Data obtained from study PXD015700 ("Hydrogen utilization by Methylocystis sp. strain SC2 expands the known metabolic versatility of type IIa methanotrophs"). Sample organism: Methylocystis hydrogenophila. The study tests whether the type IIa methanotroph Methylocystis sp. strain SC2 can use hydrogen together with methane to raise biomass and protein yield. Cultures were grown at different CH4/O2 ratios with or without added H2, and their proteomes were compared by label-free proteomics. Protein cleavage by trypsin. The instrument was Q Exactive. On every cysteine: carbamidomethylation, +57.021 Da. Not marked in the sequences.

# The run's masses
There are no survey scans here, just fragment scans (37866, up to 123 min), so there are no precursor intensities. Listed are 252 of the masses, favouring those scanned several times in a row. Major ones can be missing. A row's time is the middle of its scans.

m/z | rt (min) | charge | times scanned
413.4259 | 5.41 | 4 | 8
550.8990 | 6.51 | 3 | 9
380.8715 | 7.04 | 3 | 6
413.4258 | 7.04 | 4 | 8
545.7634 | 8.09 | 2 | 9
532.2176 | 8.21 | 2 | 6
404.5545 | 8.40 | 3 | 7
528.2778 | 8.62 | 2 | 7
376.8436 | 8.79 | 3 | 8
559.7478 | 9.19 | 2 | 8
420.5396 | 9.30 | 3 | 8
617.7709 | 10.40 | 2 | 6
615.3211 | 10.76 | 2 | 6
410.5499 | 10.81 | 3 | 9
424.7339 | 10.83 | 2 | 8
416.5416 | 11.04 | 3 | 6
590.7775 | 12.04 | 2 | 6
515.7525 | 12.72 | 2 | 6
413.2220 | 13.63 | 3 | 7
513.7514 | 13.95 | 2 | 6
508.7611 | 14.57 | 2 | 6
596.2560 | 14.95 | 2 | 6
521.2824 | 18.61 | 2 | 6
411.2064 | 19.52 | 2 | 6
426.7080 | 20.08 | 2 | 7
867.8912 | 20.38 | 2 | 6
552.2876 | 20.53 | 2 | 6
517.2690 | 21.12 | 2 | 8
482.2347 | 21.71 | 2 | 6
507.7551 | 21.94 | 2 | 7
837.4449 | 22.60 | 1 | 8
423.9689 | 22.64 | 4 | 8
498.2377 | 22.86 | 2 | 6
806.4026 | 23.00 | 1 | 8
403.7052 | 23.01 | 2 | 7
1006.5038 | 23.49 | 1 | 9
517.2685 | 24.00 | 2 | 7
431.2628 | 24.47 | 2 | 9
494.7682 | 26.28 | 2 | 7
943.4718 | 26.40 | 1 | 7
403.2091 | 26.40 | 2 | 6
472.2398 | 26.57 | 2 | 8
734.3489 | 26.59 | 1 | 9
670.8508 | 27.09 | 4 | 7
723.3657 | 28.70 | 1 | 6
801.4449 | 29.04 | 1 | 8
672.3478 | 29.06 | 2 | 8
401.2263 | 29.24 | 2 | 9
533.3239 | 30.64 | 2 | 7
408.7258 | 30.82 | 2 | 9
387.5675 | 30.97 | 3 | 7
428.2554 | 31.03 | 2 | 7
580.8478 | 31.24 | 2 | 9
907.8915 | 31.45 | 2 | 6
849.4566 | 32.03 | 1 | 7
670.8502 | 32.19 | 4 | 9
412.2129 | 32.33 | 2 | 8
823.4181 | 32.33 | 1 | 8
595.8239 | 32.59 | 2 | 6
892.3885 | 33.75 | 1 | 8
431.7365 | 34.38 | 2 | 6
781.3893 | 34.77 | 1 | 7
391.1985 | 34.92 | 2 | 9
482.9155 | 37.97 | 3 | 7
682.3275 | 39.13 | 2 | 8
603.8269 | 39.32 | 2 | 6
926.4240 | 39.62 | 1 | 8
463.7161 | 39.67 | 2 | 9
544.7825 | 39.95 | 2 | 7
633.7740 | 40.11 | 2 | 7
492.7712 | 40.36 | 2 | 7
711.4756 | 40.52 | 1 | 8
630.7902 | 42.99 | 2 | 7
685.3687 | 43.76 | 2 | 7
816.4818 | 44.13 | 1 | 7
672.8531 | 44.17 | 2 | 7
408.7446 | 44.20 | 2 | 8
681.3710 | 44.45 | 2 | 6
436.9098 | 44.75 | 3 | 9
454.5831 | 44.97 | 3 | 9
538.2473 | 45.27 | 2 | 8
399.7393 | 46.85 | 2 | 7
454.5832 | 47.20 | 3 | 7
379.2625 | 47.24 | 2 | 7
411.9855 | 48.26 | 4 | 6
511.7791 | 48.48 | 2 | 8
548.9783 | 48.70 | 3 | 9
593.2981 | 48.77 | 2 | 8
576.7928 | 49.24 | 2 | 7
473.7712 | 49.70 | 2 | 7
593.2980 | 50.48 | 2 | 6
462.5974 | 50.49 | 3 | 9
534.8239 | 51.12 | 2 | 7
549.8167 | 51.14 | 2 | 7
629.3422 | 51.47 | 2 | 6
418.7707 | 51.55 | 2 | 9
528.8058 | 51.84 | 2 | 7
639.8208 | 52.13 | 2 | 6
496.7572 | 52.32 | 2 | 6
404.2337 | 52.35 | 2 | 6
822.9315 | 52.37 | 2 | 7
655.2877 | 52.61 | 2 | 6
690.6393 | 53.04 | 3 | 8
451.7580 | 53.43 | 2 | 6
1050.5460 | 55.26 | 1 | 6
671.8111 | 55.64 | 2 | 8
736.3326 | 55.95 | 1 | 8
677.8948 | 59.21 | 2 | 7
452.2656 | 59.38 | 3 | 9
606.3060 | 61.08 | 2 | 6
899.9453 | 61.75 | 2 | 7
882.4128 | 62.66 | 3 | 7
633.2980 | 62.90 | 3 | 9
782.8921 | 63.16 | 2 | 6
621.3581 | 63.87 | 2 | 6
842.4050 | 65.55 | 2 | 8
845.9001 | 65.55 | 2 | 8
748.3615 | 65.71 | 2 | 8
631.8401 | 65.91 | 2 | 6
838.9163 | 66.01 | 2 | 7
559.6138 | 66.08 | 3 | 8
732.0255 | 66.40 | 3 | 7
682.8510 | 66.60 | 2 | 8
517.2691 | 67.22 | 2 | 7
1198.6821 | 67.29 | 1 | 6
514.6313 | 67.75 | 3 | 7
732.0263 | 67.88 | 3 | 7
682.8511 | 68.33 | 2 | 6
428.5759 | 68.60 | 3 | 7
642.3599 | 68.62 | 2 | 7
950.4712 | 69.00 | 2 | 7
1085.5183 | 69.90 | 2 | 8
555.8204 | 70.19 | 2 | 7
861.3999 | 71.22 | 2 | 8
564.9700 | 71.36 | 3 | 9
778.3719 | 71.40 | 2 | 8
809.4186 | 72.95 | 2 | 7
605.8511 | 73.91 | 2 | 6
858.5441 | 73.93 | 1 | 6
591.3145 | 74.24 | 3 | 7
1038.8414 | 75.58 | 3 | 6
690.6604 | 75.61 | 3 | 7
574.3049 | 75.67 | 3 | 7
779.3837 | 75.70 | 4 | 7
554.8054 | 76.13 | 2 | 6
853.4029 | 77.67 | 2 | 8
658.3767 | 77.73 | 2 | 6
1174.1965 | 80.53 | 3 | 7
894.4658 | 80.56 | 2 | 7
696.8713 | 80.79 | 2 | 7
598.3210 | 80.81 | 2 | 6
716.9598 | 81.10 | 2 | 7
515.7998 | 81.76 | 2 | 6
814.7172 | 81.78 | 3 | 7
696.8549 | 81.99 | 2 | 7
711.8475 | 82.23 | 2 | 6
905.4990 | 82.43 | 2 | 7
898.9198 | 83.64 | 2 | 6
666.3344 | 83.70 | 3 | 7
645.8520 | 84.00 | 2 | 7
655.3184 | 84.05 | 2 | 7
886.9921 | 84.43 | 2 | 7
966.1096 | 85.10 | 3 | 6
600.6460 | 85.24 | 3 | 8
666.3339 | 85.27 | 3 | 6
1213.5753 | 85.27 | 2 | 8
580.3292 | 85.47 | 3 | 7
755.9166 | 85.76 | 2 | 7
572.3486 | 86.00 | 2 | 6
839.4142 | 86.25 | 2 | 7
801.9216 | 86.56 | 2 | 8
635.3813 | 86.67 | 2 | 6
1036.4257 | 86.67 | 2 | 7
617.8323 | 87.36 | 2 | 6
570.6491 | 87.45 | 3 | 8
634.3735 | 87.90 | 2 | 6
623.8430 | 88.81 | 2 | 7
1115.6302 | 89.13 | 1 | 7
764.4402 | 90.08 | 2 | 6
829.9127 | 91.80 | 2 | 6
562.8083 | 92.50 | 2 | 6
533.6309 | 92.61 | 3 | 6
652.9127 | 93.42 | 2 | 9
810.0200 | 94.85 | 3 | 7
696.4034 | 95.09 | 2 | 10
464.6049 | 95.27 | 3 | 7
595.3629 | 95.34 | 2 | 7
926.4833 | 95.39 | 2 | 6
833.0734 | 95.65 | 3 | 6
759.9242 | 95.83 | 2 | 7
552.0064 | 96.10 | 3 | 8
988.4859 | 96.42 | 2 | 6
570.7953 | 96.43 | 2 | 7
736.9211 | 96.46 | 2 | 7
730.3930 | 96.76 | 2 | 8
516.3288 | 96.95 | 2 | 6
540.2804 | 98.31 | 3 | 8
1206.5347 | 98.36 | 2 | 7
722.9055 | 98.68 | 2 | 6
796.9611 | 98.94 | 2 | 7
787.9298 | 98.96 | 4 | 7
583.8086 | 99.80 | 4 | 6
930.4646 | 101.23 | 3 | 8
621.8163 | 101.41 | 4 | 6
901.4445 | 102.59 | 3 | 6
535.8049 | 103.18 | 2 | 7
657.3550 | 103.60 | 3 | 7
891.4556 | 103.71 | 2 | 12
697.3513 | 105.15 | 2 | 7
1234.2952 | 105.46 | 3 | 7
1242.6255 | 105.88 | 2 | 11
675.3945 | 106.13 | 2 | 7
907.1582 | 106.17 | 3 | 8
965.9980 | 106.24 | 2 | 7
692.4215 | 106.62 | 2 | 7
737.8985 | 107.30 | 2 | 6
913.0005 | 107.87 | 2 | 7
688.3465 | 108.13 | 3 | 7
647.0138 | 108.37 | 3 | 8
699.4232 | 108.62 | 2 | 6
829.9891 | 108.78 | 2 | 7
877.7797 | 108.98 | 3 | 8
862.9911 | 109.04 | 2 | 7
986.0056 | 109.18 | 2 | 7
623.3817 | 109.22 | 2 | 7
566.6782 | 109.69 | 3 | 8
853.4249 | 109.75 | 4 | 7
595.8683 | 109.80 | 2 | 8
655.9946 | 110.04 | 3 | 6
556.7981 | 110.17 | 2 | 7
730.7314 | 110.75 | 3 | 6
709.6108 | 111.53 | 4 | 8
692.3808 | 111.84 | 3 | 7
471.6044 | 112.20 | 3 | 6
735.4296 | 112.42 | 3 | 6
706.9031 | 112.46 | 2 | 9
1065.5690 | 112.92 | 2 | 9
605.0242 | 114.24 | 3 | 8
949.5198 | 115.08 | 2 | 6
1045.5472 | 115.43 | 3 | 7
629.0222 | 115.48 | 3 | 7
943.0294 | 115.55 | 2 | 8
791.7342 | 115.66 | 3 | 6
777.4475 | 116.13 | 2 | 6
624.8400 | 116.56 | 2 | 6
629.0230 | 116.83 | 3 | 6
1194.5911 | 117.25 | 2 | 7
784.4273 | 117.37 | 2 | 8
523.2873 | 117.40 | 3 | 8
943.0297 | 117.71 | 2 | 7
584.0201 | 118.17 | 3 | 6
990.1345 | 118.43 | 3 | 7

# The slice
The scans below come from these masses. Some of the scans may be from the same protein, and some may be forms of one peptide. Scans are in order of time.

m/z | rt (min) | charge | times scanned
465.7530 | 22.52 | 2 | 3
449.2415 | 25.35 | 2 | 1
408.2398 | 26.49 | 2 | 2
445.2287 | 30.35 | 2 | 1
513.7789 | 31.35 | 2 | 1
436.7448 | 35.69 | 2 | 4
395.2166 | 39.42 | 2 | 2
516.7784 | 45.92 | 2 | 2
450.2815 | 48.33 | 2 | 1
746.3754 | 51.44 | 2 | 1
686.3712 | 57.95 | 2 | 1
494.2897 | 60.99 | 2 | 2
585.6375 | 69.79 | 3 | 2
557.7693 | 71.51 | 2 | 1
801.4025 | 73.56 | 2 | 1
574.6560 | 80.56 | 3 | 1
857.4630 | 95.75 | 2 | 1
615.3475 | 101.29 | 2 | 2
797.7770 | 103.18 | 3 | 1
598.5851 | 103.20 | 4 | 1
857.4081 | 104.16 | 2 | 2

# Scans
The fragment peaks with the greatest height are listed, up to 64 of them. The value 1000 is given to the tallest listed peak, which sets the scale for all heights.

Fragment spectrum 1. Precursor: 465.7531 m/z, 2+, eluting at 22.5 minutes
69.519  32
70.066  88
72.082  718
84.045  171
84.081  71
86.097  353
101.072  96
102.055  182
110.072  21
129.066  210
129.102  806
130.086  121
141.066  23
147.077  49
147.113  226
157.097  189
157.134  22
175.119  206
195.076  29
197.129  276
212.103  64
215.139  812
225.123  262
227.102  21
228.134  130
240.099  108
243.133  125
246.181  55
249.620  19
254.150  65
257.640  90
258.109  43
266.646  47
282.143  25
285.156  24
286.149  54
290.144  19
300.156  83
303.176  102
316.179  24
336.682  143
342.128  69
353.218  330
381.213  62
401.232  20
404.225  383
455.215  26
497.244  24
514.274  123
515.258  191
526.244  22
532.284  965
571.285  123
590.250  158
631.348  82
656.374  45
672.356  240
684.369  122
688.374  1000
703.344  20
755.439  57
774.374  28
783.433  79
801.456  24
Explained peaks: nothing assigned
Putative peptide: none found

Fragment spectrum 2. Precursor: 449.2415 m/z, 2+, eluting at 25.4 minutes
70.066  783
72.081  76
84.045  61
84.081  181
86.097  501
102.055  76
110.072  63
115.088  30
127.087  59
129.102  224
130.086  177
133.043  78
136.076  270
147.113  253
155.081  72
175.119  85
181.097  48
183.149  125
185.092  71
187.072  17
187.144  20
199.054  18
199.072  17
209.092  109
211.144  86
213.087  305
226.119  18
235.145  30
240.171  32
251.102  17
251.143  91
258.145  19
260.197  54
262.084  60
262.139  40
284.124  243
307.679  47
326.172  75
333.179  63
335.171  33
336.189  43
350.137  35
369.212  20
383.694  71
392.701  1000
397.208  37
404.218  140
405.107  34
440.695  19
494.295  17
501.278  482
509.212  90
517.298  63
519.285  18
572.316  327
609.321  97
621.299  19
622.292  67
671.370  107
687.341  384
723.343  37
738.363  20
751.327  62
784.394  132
Explained peaks: {"70.066": "imm P", "86.097": "imm L/I", "175.119": "y1", "183.149": "a2", "185.092": "int(PD-CO)", "187.072": "int(DA)", "211.144": "b2", "213.087": "int(PD)", "226.119": "int(PAG)", "251.143": "y5++", "284.124": "int(PDA)", "326.172": "b3", "335.171": "y7-H2O++", "369.212": "a4", "383.694": "y8-H2O++", "392.701": "y8++", "397.208": "b4", "501.278": "y5", "572.316": "y6", "687.341": "y7", "784.394": "y8"}
Putative peptide: LPDAPAGTR
Certainty: 99%
Protein: 3-methylmercaptopropionyl-CoA dehydrogenase (EHO51_09075, A0A3G8M6X6, Methylocystis rosea)
Probably mixed in: CEDAYLK/2 at m/z 449.70, with y1 147.113, y2 260.197, b3 405.107, y4 494.295, y5 609.321, y6 738.363

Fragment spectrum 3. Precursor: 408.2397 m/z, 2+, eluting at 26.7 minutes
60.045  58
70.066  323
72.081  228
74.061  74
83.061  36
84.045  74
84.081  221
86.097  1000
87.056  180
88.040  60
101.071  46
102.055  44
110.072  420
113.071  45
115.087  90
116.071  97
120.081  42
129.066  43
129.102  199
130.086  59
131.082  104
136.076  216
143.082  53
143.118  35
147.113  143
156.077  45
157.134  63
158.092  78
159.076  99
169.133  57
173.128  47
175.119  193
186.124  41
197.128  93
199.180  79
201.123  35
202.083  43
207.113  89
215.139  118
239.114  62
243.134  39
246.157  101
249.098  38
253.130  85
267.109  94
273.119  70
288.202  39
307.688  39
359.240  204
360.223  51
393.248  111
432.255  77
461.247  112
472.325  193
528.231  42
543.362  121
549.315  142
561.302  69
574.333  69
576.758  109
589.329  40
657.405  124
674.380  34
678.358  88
Explained peaks: {"60.045": "imm S", "86.097": "imm L/I", "87.056": "imm N", "131.082": "a2", "158.092": "y1-NH3", "159.076": "b2", "175.119": "y1", "246.157": "y2", "273.119": "b3", "359.240": "y3", "472.325": "y4", "543.362": "y5", "657.405": "y6"}
Putative peptide: ASNALIAR
Certainty: 99%
Protein: Bacteriophage N4 adsorption protein A (F7D13_05870, A0ABX6EQU7, Methylocystis rosea)

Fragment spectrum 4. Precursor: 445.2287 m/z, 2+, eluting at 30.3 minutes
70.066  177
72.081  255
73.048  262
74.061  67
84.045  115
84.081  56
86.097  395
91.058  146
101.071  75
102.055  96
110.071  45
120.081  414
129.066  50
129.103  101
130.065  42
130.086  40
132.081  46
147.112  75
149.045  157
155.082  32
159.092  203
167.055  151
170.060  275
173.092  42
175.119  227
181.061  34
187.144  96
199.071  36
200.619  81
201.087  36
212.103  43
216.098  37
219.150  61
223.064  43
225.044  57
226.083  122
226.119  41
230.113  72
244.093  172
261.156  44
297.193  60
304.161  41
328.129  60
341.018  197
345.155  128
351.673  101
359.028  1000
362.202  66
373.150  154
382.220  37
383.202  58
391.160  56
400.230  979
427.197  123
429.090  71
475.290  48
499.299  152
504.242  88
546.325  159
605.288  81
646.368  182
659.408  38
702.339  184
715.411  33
Explained peaks: {"70.066": "imm P", "72.081": "imm V", "84.045": "imm E-H2O", "101.071": "imm Q", "102.055": "a1", "120.081": "imm F", "175.119": "y1", "216.098": "a2", "226.083": "b2-H2O", "244.093": "b2", "373.150": "b3-H2O", "382.220": "y3-H2O", "383.202": "y3-NH3", "391.160": "b3", "400.230": "y3", "499.299": "y4", "646.368": "y5"}
Putative peptide: ENFVPQR
Certainty: 95%
Protein: Uncharacterized protein (EHO51_06650, A0A3G8M516, Methylocystis rosea)

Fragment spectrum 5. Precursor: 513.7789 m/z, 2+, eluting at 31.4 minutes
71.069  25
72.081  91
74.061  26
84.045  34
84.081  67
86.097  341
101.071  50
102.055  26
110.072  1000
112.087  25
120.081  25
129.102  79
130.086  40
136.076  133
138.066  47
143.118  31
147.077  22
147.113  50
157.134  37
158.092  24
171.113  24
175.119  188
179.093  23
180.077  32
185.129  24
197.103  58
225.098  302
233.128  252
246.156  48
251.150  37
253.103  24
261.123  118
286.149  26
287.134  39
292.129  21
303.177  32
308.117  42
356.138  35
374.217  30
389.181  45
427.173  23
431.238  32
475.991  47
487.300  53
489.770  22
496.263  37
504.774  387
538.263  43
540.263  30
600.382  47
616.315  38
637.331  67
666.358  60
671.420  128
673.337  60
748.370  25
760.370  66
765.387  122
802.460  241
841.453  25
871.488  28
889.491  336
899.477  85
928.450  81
Explained peaks: {"84.045": "imm Q-NH3", "86.097": "imm L/I", "101.071": "imm Q", "110.072": "imm H", "112.087": "imm R-NH3", "157.134": "int(AL-CO)", "158.092": "y1-NH3", "175.119": "y1", "185.129": "int(AL)", "197.103": "a2", "225.098": "b2", "286.149": "y2-NH3", "303.177": "y2", "356.138": "b3", "374.217": "y3", "427.173": "b4", "487.300": "y4", "504.774": "precursor-H2O++", "540.263": "b5", "600.382": "y5", "671.420": "y6", "802.460": "y7", "871.488": "y8-H2O", "889.491": "y8"}
Putative peptide: HSMALIAQR
Certainty: 99%
Protein: Bacteriophage N4 adsorption protein A (F7D13_05870, A0ABX6EQU7, Methylocystis rosea)

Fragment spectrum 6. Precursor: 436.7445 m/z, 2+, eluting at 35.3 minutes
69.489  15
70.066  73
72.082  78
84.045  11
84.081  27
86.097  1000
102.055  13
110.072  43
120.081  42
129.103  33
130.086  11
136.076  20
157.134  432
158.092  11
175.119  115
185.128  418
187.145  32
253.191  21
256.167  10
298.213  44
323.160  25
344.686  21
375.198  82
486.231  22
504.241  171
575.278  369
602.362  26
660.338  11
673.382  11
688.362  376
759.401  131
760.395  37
Explained peaks: {"84.045": "imm E-H2O", "86.097": "imm L/I", "102.055": "imm E", "157.134": "a2", "158.092": "y1-NH3", "175.119": "y1", "185.128": "b2", "256.167": "int(ALA)", "298.213": "b3", "344.686": "y6++", "375.198": "y3", "486.231": "y4-H2O", "504.241": "y4", "575.278": "y5", "688.362": "y6", "759.401": "y7"}
Putative peptide: LALAEAER
Certainty: 99%
Protein: Bacteriophage N4 adsorption protein A (F7D13_05870, A0ABX6EQU7, Methylocystis rosea)

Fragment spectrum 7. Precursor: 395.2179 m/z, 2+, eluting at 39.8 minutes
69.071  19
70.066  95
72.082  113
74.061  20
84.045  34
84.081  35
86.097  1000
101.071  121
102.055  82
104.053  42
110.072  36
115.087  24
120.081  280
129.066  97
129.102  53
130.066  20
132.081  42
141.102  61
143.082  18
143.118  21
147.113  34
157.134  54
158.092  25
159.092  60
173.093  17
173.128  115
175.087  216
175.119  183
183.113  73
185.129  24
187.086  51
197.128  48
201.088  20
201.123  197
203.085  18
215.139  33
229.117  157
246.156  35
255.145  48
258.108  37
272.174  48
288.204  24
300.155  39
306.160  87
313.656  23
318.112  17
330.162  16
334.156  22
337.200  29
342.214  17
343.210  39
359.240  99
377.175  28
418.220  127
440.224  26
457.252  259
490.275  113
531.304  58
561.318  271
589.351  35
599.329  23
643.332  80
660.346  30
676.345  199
Explained peaks: {"86.097": "imm L/I", "104.053": "imm M", "157.134": "int(LA-CO)", "158.092": "y1-NH3", "175.119": "y1", "185.129": "int(LA)", "201.123": "a2", "203.085": "int(AM)", "229.117": "b2", "246.156": "y2", "300.155": "b3", "318.112": "int(DAM)", "330.162": "y6-NH3++", "342.214": "y3-NH3", "359.240": "y3", "561.318": "y5", "676.345": "y6"}
Putative peptide: LDAMLAR
Certainty: 98%
Protein: Ribonuclease D (EHO51_10590, A0A3G8M5L7, Methylocystis rosea)

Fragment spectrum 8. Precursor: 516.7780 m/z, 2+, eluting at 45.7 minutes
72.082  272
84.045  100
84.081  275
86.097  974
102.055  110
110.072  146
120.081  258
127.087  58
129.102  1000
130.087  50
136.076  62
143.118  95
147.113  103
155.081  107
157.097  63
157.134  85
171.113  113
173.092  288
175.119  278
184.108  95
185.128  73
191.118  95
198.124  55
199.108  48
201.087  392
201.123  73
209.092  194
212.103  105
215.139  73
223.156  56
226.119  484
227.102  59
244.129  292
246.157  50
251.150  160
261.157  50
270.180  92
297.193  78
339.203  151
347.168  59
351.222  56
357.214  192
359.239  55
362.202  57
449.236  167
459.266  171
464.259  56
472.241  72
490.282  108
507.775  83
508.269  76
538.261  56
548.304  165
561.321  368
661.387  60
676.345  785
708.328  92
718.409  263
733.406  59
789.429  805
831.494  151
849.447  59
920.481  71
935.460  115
Relative to scan 7, this peptide measures about 243.12 Da heavier. The peaks in common include that scan's y1, y2, y3, y5 and y6. Moved by the same mass: scan 7's b2 to 472.241 (b4 here).
Explained peaks: {"84.081": "imm K-NH3", "86.097": "imm L/I", "157.134": "int(LA-CO)", "175.119": "y1", "185.128": "int(LA)", "226.119": "b2-H2O", "227.102": "b2-NH3", "244.129": "b2", "246.157": "y2", "339.203": "b3-H2O", "357.214": "b3", "359.239": "y3", "459.266": "y8++", "472.241": "b4", "490.282": "y4", "507.775": "precursor-H2O++", "508.269": "precursor-NH3++", "561.321": "y5", "676.345": "y6", "789.429": "y7"}
Putative peptide: DKLDAMLAR
Certainty: 99%
Protein: Ribonuclease D (EHO51_10590, A0A3G8M5L7, Methylocystis rosea)

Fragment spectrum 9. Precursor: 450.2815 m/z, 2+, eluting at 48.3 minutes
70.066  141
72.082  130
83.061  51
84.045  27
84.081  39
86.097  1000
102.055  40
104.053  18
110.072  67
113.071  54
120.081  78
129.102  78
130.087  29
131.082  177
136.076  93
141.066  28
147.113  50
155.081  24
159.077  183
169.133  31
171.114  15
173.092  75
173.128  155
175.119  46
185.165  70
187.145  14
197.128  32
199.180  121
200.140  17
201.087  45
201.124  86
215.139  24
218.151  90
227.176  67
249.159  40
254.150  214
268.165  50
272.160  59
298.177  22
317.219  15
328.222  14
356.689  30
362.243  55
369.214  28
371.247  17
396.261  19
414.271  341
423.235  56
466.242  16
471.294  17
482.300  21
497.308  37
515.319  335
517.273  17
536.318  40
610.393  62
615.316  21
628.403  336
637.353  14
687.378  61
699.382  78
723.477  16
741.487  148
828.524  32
Explained peaks: {"70.066": "imm P", "72.082": "imm V", "84.081": "imm K-NH3", "86.097": "imm L/I", "129.102": "y1-H2O", "130.087": "y1-NH3", "131.082": "a2", "141.066": "b2-H2O", "147.113": "y1", "159.077": "b2", "169.133": "int(PV-CO)", "171.114": "int(VA)", "187.145": "int(LT-CO)", "197.128": "int(PV)", "199.180": "int(LL-CO)", "200.140": "y2-H2O", "201.124": "y2-NH3", "215.139": "int(LT)", "218.151": "y2", "227.176": "int(LL)", "249.159": "y5-H2O++", "254.150": "b3-H2O", "268.165": "int(PVA)", "272.160": "b3", "298.177": "int(TPV)", "317.219": "y3", "328.222": "int(LLT)", "362.243": "y7-H2O++", "369.214": "int(TPVA)", "371.247": "y7++", "396.261": "y4-H2O", "414.271": "y4", "497.308": "y5-H2O", "515.319": "y5", "610.393": "y6-H2O", "628.403": "y6", "723.477": "y7-H2O", "741.487": "y7", "828.524": "y8"}
Putative peptide: ASLLTPVAK
Certainty: 99%
Protein: 3-methylmercaptopropionyl-CoA dehydrogenase (EHO51_09075, A0A3G8M6X6, Methylocystis rosea)

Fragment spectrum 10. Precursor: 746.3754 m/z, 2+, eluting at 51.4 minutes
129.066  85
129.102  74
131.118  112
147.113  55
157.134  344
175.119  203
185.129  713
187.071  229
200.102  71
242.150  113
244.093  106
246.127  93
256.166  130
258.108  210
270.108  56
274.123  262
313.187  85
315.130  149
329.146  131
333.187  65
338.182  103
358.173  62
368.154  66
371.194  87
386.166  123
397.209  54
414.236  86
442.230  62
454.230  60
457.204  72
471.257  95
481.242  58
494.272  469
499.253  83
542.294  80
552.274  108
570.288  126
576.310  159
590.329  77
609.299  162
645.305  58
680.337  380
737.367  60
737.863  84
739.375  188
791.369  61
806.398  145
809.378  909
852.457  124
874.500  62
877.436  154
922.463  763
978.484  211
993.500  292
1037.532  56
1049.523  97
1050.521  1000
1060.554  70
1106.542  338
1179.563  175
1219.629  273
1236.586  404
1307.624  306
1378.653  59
Explained peaks: {"129.066": "int(AG)", "157.134": "a2", "175.119": "y1", "185.129": "b2", "187.071": "int(GE)", "200.102": "int(AAG)", "242.150": "int(GAI)", "244.093": "int(GEG)", "256.166": "b3", "258.108": "int(AGE)", "313.187": "b4", "315.130": "int(AGEG)", "329.146": "int(AAGE)", "338.182": "y2", "371.194": "int(EGAI)", "414.236": "a5", "442.230": "b5", "471.257": "a6", "481.242": "b6-H2O", "494.272": "y4", "499.253": "b6", "542.294": "a7", "552.274": "b7-H2O", "570.288": "b7", "609.299": "y5", "645.305": "y13-H2O++", "680.337": "y6", "737.367": "precursor-H2O++", "737.863": "precursor-NH3++", "791.369": "y7-H2O", "809.378": "y7", "922.463": "y8", "993.500": "y9", "1050.521": "y10", "1179.563": "y11", "1236.586": "y12", "1307.624": "y13", "1378.653": "y14"}
Putative peptide: LAAGEGAIEADGVYR
Certainty: 99%
Protein: 3-methylmercaptopropionyl-CoA dehydrogenase (EHO51_09075, A0A3G8M6X6, Methylocystis rosea)

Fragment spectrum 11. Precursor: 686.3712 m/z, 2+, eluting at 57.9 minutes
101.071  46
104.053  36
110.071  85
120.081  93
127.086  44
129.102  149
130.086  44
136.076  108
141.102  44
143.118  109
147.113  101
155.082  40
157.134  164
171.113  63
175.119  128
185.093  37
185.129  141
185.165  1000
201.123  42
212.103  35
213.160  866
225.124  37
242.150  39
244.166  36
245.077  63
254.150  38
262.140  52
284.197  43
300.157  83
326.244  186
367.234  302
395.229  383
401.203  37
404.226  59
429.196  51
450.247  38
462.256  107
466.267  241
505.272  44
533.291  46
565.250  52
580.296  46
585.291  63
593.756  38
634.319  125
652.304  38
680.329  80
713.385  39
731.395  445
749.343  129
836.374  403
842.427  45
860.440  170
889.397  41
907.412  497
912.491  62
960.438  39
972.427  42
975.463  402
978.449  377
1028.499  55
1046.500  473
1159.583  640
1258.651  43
Explained peaks: {"129.102": "y1-H2O", "130.086": "y1-NH3", "147.113": "y1", "157.134": "int(LA-CO)", "185.129": "int(LA)", "185.165": "a2", "201.123": "int(SL)", "213.160": "b2", "245.077": "int(DE)", "262.140": "y2", "284.197": "int(VLA)", "300.157": "int(LAD)", "326.244": "b3", "429.196": "int(LADE)", "462.256": "y4", "533.291": "y5", "580.296": "y11++", "585.291": "int(PTASLD)", "713.385": "y7-H2O", "731.395": "y7", "842.427": "y8-H2O", "860.440": "y8", "975.463": "y9", "1046.500": "y10", "1159.583": "y11", "1258.651": "y12"}
Putative peptide: IVLADEPTASLDK
Certainty: 99%
Protein: ATP-binding cassette domain-containing protein (F7D13_12075, A0ABX6EJY5, Methylocystis rosea)

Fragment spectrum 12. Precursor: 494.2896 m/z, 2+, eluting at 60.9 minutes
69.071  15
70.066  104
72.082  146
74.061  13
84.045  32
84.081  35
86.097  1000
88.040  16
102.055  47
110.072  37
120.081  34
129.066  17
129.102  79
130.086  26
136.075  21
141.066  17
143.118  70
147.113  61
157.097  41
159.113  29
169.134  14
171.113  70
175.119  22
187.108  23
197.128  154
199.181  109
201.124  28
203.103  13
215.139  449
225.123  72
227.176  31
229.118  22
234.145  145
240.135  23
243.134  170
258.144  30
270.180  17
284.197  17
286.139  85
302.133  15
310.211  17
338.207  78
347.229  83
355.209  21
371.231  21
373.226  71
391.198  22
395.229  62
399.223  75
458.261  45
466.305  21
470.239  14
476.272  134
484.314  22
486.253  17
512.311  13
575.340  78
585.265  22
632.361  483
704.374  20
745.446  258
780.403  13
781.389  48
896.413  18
Explained peaks: {"72.082": "imm V", "84.045": "imm E-H2O", "84.081": "imm K-NH3", "86.097": "imm L/I", "102.055": "a1", "129.102": "y1-H2O", "130.086": "y1-NH3", "143.118": "int(LG-CO)", "147.113": "y1", "157.097": "int(GV)", "171.113": "int(LG)", "199.181": "int(LL-CO)", "201.124": "int(IS)", "215.139": "a2", "225.123": "b2-H2O", "227.176": "int(LL)", "229.118": "int(VE)", "234.145": "y2", "243.134": "b2", "270.180": "int(LGV)", "284.197": "int(LLG)", "286.139": "int(GVE)", "338.207": "b3-H2O", "347.229": "y3", "373.226": "y7++", "395.229": "b4-H2O", "399.223": "int(LGVE)", "458.261": "y4-H2O", "476.272": "y4", "484.314": "a5", "512.311": "b5", "575.340": "y5", "632.361": "y6", "745.446": "y7"}
Putative peptide: ELLGVEISK
Certainty: 99%
Protein: Ribonuclease D (EHO51_10590, A0A3G8M5L7, Methylocystis rosea)

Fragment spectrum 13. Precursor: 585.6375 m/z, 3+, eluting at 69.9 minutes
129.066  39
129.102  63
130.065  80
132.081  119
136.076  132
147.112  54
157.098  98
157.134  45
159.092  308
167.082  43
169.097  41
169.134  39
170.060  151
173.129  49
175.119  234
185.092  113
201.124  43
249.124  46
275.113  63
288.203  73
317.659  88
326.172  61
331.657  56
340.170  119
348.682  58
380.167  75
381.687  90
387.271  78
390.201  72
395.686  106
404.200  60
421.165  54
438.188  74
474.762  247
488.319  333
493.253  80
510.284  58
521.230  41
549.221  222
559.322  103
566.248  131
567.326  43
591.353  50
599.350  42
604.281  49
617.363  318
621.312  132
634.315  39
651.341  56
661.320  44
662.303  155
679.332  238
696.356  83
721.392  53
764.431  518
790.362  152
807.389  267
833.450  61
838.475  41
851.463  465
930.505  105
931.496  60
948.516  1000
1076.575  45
Explained peaks: {"157.098": "int(PS-CO)", "159.092": "imm W", "167.082": "int(PS-H2O)", "173.129": "int(TV-CO)", "175.119": "y1", "185.092": "int(PS)", "201.124": "int(TV)", "275.113": "b5-NH3++", "288.203": "y2", "331.657": "b6-NH3++", "340.170": "b6++", "380.167": "int(GGHQ)", "387.271": "y3", "395.686": "b7-NH3++", "404.200": "b7++", "438.188": "b4", "474.762": "y8++", "488.319": "y4", "549.221": "b5-NH3", "566.248": "b5", "599.350": "y5-H2O", "617.363": "y5", "651.341": "a6", "661.320": "b6-H2O", "662.303": "b6-NH3", "679.332": "b6", "764.431": "y6", "790.362": "b7-NH3", "807.389": "b7", "833.450": "y7-H2O", "851.463": "y7", "930.505": "y8-H2O", "931.496": "y8-NH3", "948.516": "y8", "1076.575": "y9"}
Putative peptide: WGGHQLQPSFETVIR
Certainty: 99%
Protein: Bacteriophage N4 adsorption protein A (F7D13_05870, A0ABX6EQU7, Methylocystis rosea)

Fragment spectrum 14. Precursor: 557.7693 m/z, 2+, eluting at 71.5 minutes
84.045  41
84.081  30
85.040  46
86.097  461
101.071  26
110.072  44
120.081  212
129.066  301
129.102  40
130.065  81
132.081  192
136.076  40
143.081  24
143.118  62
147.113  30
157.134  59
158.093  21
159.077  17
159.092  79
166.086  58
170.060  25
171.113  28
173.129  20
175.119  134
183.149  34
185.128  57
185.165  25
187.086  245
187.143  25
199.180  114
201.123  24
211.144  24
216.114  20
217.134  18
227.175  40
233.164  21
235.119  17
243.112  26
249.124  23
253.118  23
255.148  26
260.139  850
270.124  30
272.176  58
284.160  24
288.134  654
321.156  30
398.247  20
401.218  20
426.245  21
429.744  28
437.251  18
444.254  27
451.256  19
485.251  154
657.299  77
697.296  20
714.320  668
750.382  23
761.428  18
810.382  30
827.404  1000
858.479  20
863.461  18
Explained peaks: {"86.097": "imm L/I", "120.081": "imm F", "136.076": "imm Y", "143.118": "int(LG-CO)", "158.093": "y1-NH3", "159.092": "imm W", "171.113": "int(LG)", "175.119": "y1", "260.139": "a2", "270.124": "b2-H2O", "288.134": "b2", "321.156": "y2-NH3", "401.218": "b3", "485.251": "y3", "657.299": "y5", "697.296": "y6-NH3", "714.320": "y6", "810.382": "y7-NH3", "827.404": "y7"}
Putative peptide: TWLGGDFYR
Certainty: 99%
Protein: Bacteriophage N4 adsorption protein A (F7D13_05870, A0ABX6EQU7, Methylocystis rosea)

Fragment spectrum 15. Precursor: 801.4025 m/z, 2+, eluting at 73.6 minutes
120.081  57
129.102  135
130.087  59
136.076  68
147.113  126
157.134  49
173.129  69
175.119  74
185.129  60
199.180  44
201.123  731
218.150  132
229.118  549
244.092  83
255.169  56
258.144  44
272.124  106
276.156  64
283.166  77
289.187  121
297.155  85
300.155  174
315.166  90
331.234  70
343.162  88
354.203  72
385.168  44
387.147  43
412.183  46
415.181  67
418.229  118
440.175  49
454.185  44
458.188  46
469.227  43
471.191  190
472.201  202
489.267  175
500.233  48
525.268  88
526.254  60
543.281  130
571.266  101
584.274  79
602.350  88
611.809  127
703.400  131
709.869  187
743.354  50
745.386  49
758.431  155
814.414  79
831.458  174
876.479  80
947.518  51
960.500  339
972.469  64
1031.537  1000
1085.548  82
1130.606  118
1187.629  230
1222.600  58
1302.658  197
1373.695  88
Explained peaks: {"129.102": "y1-H2O", "130.087": "y1-NH3", "147.113": "y1", "157.134": "int(LA-CO)", "185.129": "int(LA)", "201.123": "a2", "218.150": "y2", "229.118": "b2", "244.092": "int(ADG)", "272.124": "int(DGV)", "289.187": "y3", "300.155": "b3", "343.162": "int(ADGV)", "415.181": "b4", "418.229": "y4", "472.201": "b5", "489.267": "y5", "602.350": "y6", "703.400": "y7", "831.458": "y8", "960.500": "y9", "1031.537": "y10", "1130.606": "y11", "1187.629": "y12", "1302.658": "y13", "1373.695": "y14"}
Putative peptide: DLADGVAEQTLAEAAK
Certainty: 99%
Protein: 3-methylmercaptopropionyl-CoA dehydrogenase (EHO51_09075, A0A3G8M6X6, Methylocystis rosea)

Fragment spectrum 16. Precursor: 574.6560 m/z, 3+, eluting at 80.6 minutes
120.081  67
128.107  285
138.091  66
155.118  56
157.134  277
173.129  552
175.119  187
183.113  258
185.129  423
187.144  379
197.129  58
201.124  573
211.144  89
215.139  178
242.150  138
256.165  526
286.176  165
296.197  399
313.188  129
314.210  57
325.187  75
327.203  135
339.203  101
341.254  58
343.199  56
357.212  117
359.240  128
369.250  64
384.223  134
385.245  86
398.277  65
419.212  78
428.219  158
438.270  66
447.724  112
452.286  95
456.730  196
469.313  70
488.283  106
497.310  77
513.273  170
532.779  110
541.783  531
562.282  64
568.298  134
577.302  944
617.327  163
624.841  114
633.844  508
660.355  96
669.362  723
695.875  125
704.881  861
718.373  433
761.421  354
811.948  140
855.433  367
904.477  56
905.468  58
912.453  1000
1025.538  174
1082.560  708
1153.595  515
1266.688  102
Explained peaks: nothing assigned
Putative peptide: unassigned

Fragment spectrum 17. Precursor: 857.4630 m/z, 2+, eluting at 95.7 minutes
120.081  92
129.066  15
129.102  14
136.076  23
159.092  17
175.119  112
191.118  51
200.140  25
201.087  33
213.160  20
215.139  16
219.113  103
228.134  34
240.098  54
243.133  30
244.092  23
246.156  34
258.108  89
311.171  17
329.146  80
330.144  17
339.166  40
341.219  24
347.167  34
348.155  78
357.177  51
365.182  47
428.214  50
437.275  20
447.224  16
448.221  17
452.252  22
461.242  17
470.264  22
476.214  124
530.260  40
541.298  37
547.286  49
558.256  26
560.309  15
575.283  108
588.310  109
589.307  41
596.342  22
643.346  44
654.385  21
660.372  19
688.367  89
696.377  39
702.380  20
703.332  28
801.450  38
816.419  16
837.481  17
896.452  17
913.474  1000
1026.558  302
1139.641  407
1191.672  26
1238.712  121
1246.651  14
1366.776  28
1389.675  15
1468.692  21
Explained peaks: {"120.081": "imm F", "175.119": "y1", "191.118": "a2", "200.140": "int(QV-CO)", "201.087": "int(AE)", "213.160": "int(VL)", "219.113": "b2", "228.134": "int(QV)", "240.098": "int(EQ-H2O)", "244.092": "int(DQ)", "258.108": "int(EQ)", "329.146": "int(AEQ)", "330.144": "b3-H2O", "339.166": "int(EQV-H2O)", "341.219": "int(QVL)", "347.167": "y3", "348.155": "b3", "357.177": "int(EQV)", "428.214": "int(AEQV)", "448.221": "a4", "470.264": "int(EQVL)", "476.214": "b4", "547.286": "a5", "558.256": "b5-NH3", "575.283": "b5", "588.310": "y5", "660.372": "a6", "688.367": "b6", "703.332": "y6", "801.450": "b7", "816.419": "y7", "896.452": "y8-NH3", "913.474": "y8", "1026.558": "y9", "1139.641": "y10", "1238.712": "y11", "1366.776": "y12"}
Putative peptide: FAEQVLLPLDQIGDR
Certainty: 99%
Protein: 3-methylmercaptopropionyl-CoA dehydrogenase (EHO51_09075, A0A3G8M6X6, Methylocystis rosea)

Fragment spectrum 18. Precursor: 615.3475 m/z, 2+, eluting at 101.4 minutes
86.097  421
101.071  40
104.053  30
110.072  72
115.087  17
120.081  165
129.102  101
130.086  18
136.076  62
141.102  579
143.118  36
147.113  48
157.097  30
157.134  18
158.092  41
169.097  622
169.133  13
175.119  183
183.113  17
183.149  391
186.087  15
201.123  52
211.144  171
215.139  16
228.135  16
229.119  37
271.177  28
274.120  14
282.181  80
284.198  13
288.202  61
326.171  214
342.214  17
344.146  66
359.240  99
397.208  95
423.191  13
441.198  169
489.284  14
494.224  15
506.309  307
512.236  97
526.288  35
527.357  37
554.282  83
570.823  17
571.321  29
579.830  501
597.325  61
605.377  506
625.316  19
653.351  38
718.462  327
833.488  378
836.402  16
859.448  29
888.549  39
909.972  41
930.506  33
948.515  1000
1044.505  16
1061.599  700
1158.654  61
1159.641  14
Explained peaks: {"86.097": "imm L/I", "120.081": "imm F", "141.102": "a2", "158.092": "y1-NH3", "169.097": "b2", "175.119": "y1", "183.149": "int(PL-CO)", "201.123": "int(LD-CO)", "211.144": "int(PL)", "229.119": "int(LD)", "271.177": "y2-NH3", "282.181": "b3", "288.202": "y2", "326.171": "int(PLD)", "342.214": "y3-NH3", "344.146": "int(LDD)", "359.240": "y3", "397.208": "b4", "441.198": "int(PLDD)", "489.284": "y4-NH3", "494.224": "b5-H2O", "506.309": "y4", "512.236": "b5", "554.282": "int(PLDDI)", "570.823": "y10-H2O++", "571.321": "y10-NH3++", "579.830": "y10++", "597.325": "a6", "605.377": "y5", "625.316": "b6", "653.351": "int(PLDDIV)", "718.462": "y6", "833.488": "y7", "930.506": "y8-H2O", "948.515": "y8", "1061.599": "y9", "1158.654": "y10"}
Putative peptide: APLDDIVFALR
Certainty: 99%
Protein: 3-methylmercaptopropionyl-CoA dehydrogenase (EHO51_09075, A0A3G8M6X6, Methylocystis rosea)

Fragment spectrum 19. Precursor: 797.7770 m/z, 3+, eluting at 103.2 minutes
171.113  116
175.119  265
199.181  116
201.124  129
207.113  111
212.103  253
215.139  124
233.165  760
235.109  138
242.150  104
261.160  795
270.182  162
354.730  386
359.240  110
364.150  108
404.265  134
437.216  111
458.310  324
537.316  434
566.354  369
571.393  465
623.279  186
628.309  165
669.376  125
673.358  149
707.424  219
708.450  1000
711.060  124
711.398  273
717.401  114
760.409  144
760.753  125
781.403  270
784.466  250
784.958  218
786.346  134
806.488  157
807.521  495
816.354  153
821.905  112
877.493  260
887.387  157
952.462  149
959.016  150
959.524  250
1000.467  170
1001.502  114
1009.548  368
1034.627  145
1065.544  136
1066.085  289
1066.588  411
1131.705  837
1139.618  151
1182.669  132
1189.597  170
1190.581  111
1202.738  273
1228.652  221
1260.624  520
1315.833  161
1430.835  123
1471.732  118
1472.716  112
Explained peaks: {"175.119": "y1", "212.103": "int(PN)", "215.139": "int(IT)", "233.165": "a2", "261.160": "b2", "354.730": "y6++", "359.240": "y3", "404.265": "y7++", "437.216": "int(HDLA)", "458.310": "y4", "566.354": "y10++", "571.393": "y5", "707.424": "y13-NH3++", "708.450": "y6", "711.060": "y19+++", "711.398": "y19+++ isotope", "784.466": "y14++", "807.521": "y7", "877.493": "y16++", "959.016": "y17++", "959.524": "y17++ isotope", "1009.548": "y18++", "1066.085": "y19++", "1066.588": "y19++ isotope", "1131.705": "y10", "1139.618": "y20++", "1189.597": "b10", "1202.738": "y11", "1260.624": "b11", "1315.833": "y12", "1430.835": "y13", "1471.732": "b13"}
Putative peptide: IFITYGEHDLAPNIVHLVLAR
Certainty: 99%
Protein: 3-methylmercaptopropionyl-CoA dehydrogenase (EHO51_09075, A0A3G8M6X6, Methylocystis rosea)

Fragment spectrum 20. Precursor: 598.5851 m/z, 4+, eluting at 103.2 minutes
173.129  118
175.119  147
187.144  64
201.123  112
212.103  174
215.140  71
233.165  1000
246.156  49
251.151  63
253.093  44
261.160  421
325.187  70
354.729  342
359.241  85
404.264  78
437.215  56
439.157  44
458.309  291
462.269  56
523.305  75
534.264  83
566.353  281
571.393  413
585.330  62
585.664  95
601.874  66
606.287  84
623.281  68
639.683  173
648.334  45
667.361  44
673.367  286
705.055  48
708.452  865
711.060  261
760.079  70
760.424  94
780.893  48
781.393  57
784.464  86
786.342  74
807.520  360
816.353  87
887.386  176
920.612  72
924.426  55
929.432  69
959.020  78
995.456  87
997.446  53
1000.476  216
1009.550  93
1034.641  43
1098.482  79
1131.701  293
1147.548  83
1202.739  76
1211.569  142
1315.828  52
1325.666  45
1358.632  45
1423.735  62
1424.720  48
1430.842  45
The same neutral mass as scan 19, at another charge and at about the same time. Shared peaks include that scan's y10++, y11, y12, y13, y14++, y17++, y18++ and y19+++.
Explained peaks: {"175.119": "y1", "187.144": "int(IT-CO)", "212.103": "int(PN)", "215.140": "int(IT)", "233.165": "a2", "246.156": "y2", "251.151": "int(HL)", "253.093": "int(HD)", "261.160": "b2", "325.187": "int(PNI)", "354.729": "y6++", "359.241": "y3", "404.264": "y7++", "437.215": "int(HDLA)", "439.157": "int(GEHD)", "458.309": "y4", "523.305": "y14+++", "566.353": "y10++", "571.393": "y5", "585.330": "y16+++", "585.664": "y16+++ isotope", "601.874": "y11++", "639.683": "y17+++", "673.367": "y18+++", "708.452": "y6", "711.060": "y19+++", "760.079": "y20+++", "784.464": "y14++", "807.520": "y7", "920.612": "y8", "959.020": "y17++", "1009.550": "y18++", "1034.641": "y9", "1131.701": "y10", "1202.739": "y11", "1315.828": "y12", "1430.842": "y13"}
Putative peptide: IFITYGEHDLAPNIVHLVLAR
Certainty: 99%
Protein: 3-methylmercaptopropionyl-CoA dehydrogenase (EHO51_09075, A0A3G8M6X6, Methylocystis rosea)

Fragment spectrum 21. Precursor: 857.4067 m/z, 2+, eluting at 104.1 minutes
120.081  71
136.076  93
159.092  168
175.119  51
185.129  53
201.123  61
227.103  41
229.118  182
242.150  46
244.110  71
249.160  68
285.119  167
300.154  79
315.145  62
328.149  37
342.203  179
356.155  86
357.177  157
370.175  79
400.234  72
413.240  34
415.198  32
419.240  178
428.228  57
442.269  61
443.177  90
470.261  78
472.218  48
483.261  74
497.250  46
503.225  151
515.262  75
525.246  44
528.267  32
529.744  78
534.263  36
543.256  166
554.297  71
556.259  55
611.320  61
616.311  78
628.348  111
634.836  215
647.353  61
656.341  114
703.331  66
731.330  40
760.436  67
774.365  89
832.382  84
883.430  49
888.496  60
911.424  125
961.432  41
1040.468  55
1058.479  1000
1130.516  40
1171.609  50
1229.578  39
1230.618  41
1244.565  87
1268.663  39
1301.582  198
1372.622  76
Explained peaks: {"120.081": "imm F", "159.092": "imm W", "185.129": "int(LA)", "201.123": "a2", "227.103": "int(PE)", "229.118": "b2", "242.150": "int(LAG)", "244.110": "int(GW)", "285.119": "y2", "300.154": "int(DLA)", "315.145": "int(AGW)", "328.149": "int(PET)", "342.203": "b3", "356.155": "y3", "357.177": "int(DLAG)", "413.240": "b4", "428.228": "int(LAGW)", "442.269": "a5", "443.177": "int(PETD)", "470.261": "b5", "503.225": "y4", "529.744": "y9++", "556.259": "int(PETDI)", "616.311": "y5", "628.348": "a6", "656.341": "b6", "703.331": "int(PETDIF)", "731.330": "y6", "832.382": "y7", "961.432": "y8", "1040.468": "y9-H2O", "1058.479": "y9", "1244.565": "y10", "1301.582": "y11", "1372.622": "y12"}
Putative peptide: LDLAGWPETDIFAHE
Certainty: 99%
Protein: Ribonuclease D (EHO51_10590, A0A3G8M5L7, Methylocystis rosea)

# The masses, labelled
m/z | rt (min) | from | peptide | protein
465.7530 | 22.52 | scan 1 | unknown | -
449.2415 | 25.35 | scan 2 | LPDAPAGTR | 3-methylmercaptopropionyl-CoA dehydrogenase (A0A3G8M6X6)
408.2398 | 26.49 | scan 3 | ASNALIAR | Bacteriophage N4 adsorption protein A (A0ABX6EQU7)
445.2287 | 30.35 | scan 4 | ENFVPQR | Uncharacterized protein (A0A3G8M516)
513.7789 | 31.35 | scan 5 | HSMALIAQR | Bacteriophage N4 adsorption protein A (A0ABX6EQU7)
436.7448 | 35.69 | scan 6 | LALAEAER | Bacteriophage N4 adsorption protein A (A0ABX6EQU7)
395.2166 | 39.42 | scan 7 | LDAMLAR | Ribonuclease D (A0A3G8M5L7)
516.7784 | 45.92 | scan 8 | DKLDAMLAR | Ribonuclease D (A0A3G8M5L7)
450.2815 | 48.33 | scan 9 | ASLLTPVAK | 3-methylmercaptopropionyl-CoA dehydrogenase (A0A3G8M6X6)
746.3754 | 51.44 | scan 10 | LAAGEGAIEADGVYR | 3-methylmercaptopropionyl-CoA dehydrogenase (A0A3G8M6X6)
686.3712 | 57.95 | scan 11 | IVLADEPTASLDK | ATP-binding cassette domain-containing protein (A0ABX6EJY5)
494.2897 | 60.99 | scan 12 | ELLGVEISK | Ribonuclease D (A0A3G8M5L7)
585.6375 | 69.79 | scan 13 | WGGHQLQPSFETVIR | Bacteriophage N4 adsorption protein A (A0ABX6EQU7)
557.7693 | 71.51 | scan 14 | TWLGGDFYR | Bacteriophage N4 adsorption protein A (A0ABX6EQU7)
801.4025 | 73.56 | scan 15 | DLADGVAEQTLAEAAK | 3-methylmercaptopropionyl-CoA dehydrogenase (A0A3G8M6X6)
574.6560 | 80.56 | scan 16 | unknown | -
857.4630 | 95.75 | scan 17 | FAEQVLLPLDQIGDR | 3-methylmercaptopropionyl-CoA dehydrogenase (A0A3G8M6X6)
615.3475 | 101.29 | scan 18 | APLDDIVFALR | 3-methylmercaptopropionyl-CoA dehydrogenase (A0A3G8M6X6)
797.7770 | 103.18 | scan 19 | IFITYGEHDLAPNIVHLVLAR | 3-methylmercaptopropionyl-CoA dehydrogenase (A0A3G8M6X6)
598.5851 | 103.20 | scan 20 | IFITYGEHDLAPNIVHLVLAR | 3-methylmercaptopropionyl-CoA dehydrogenase (A0A3G8M6X6)
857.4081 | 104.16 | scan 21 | LDLAGWPETDIFAHE | Ribonuclease D (A0A3G8M5L7)

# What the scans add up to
- Scans 2, 9, 10, 15, 17, 18, 19 and 20: 7 peptides of 3-methylmercaptopropionyl-CoA dehydrogenase (EHO51_09075, A0A3G8M6X6, Methylocystis rosea). These scans cover residues 5-61, 194-223 and 386-394 of its 579 residues.
- Scans 3, 5, 6, 13 and 14: 5 peptides of Bacteriophage N4 adsorption protein A (F7D13_05870, A0ABX6EQU7, Methylocystis rosea). These scans cover residues 97-105, 378-385, 573-580, 767-781 and 954-962 of its 995 residues.
- Scans 7, 8, 12 and 21: 4 peptides of Ribonuclease D (EHO51_10590, A0A3G8M5L7, Methylocystis rosea). These scans cover residues 122-130, 162-170 and 190-204 of its 204 residues.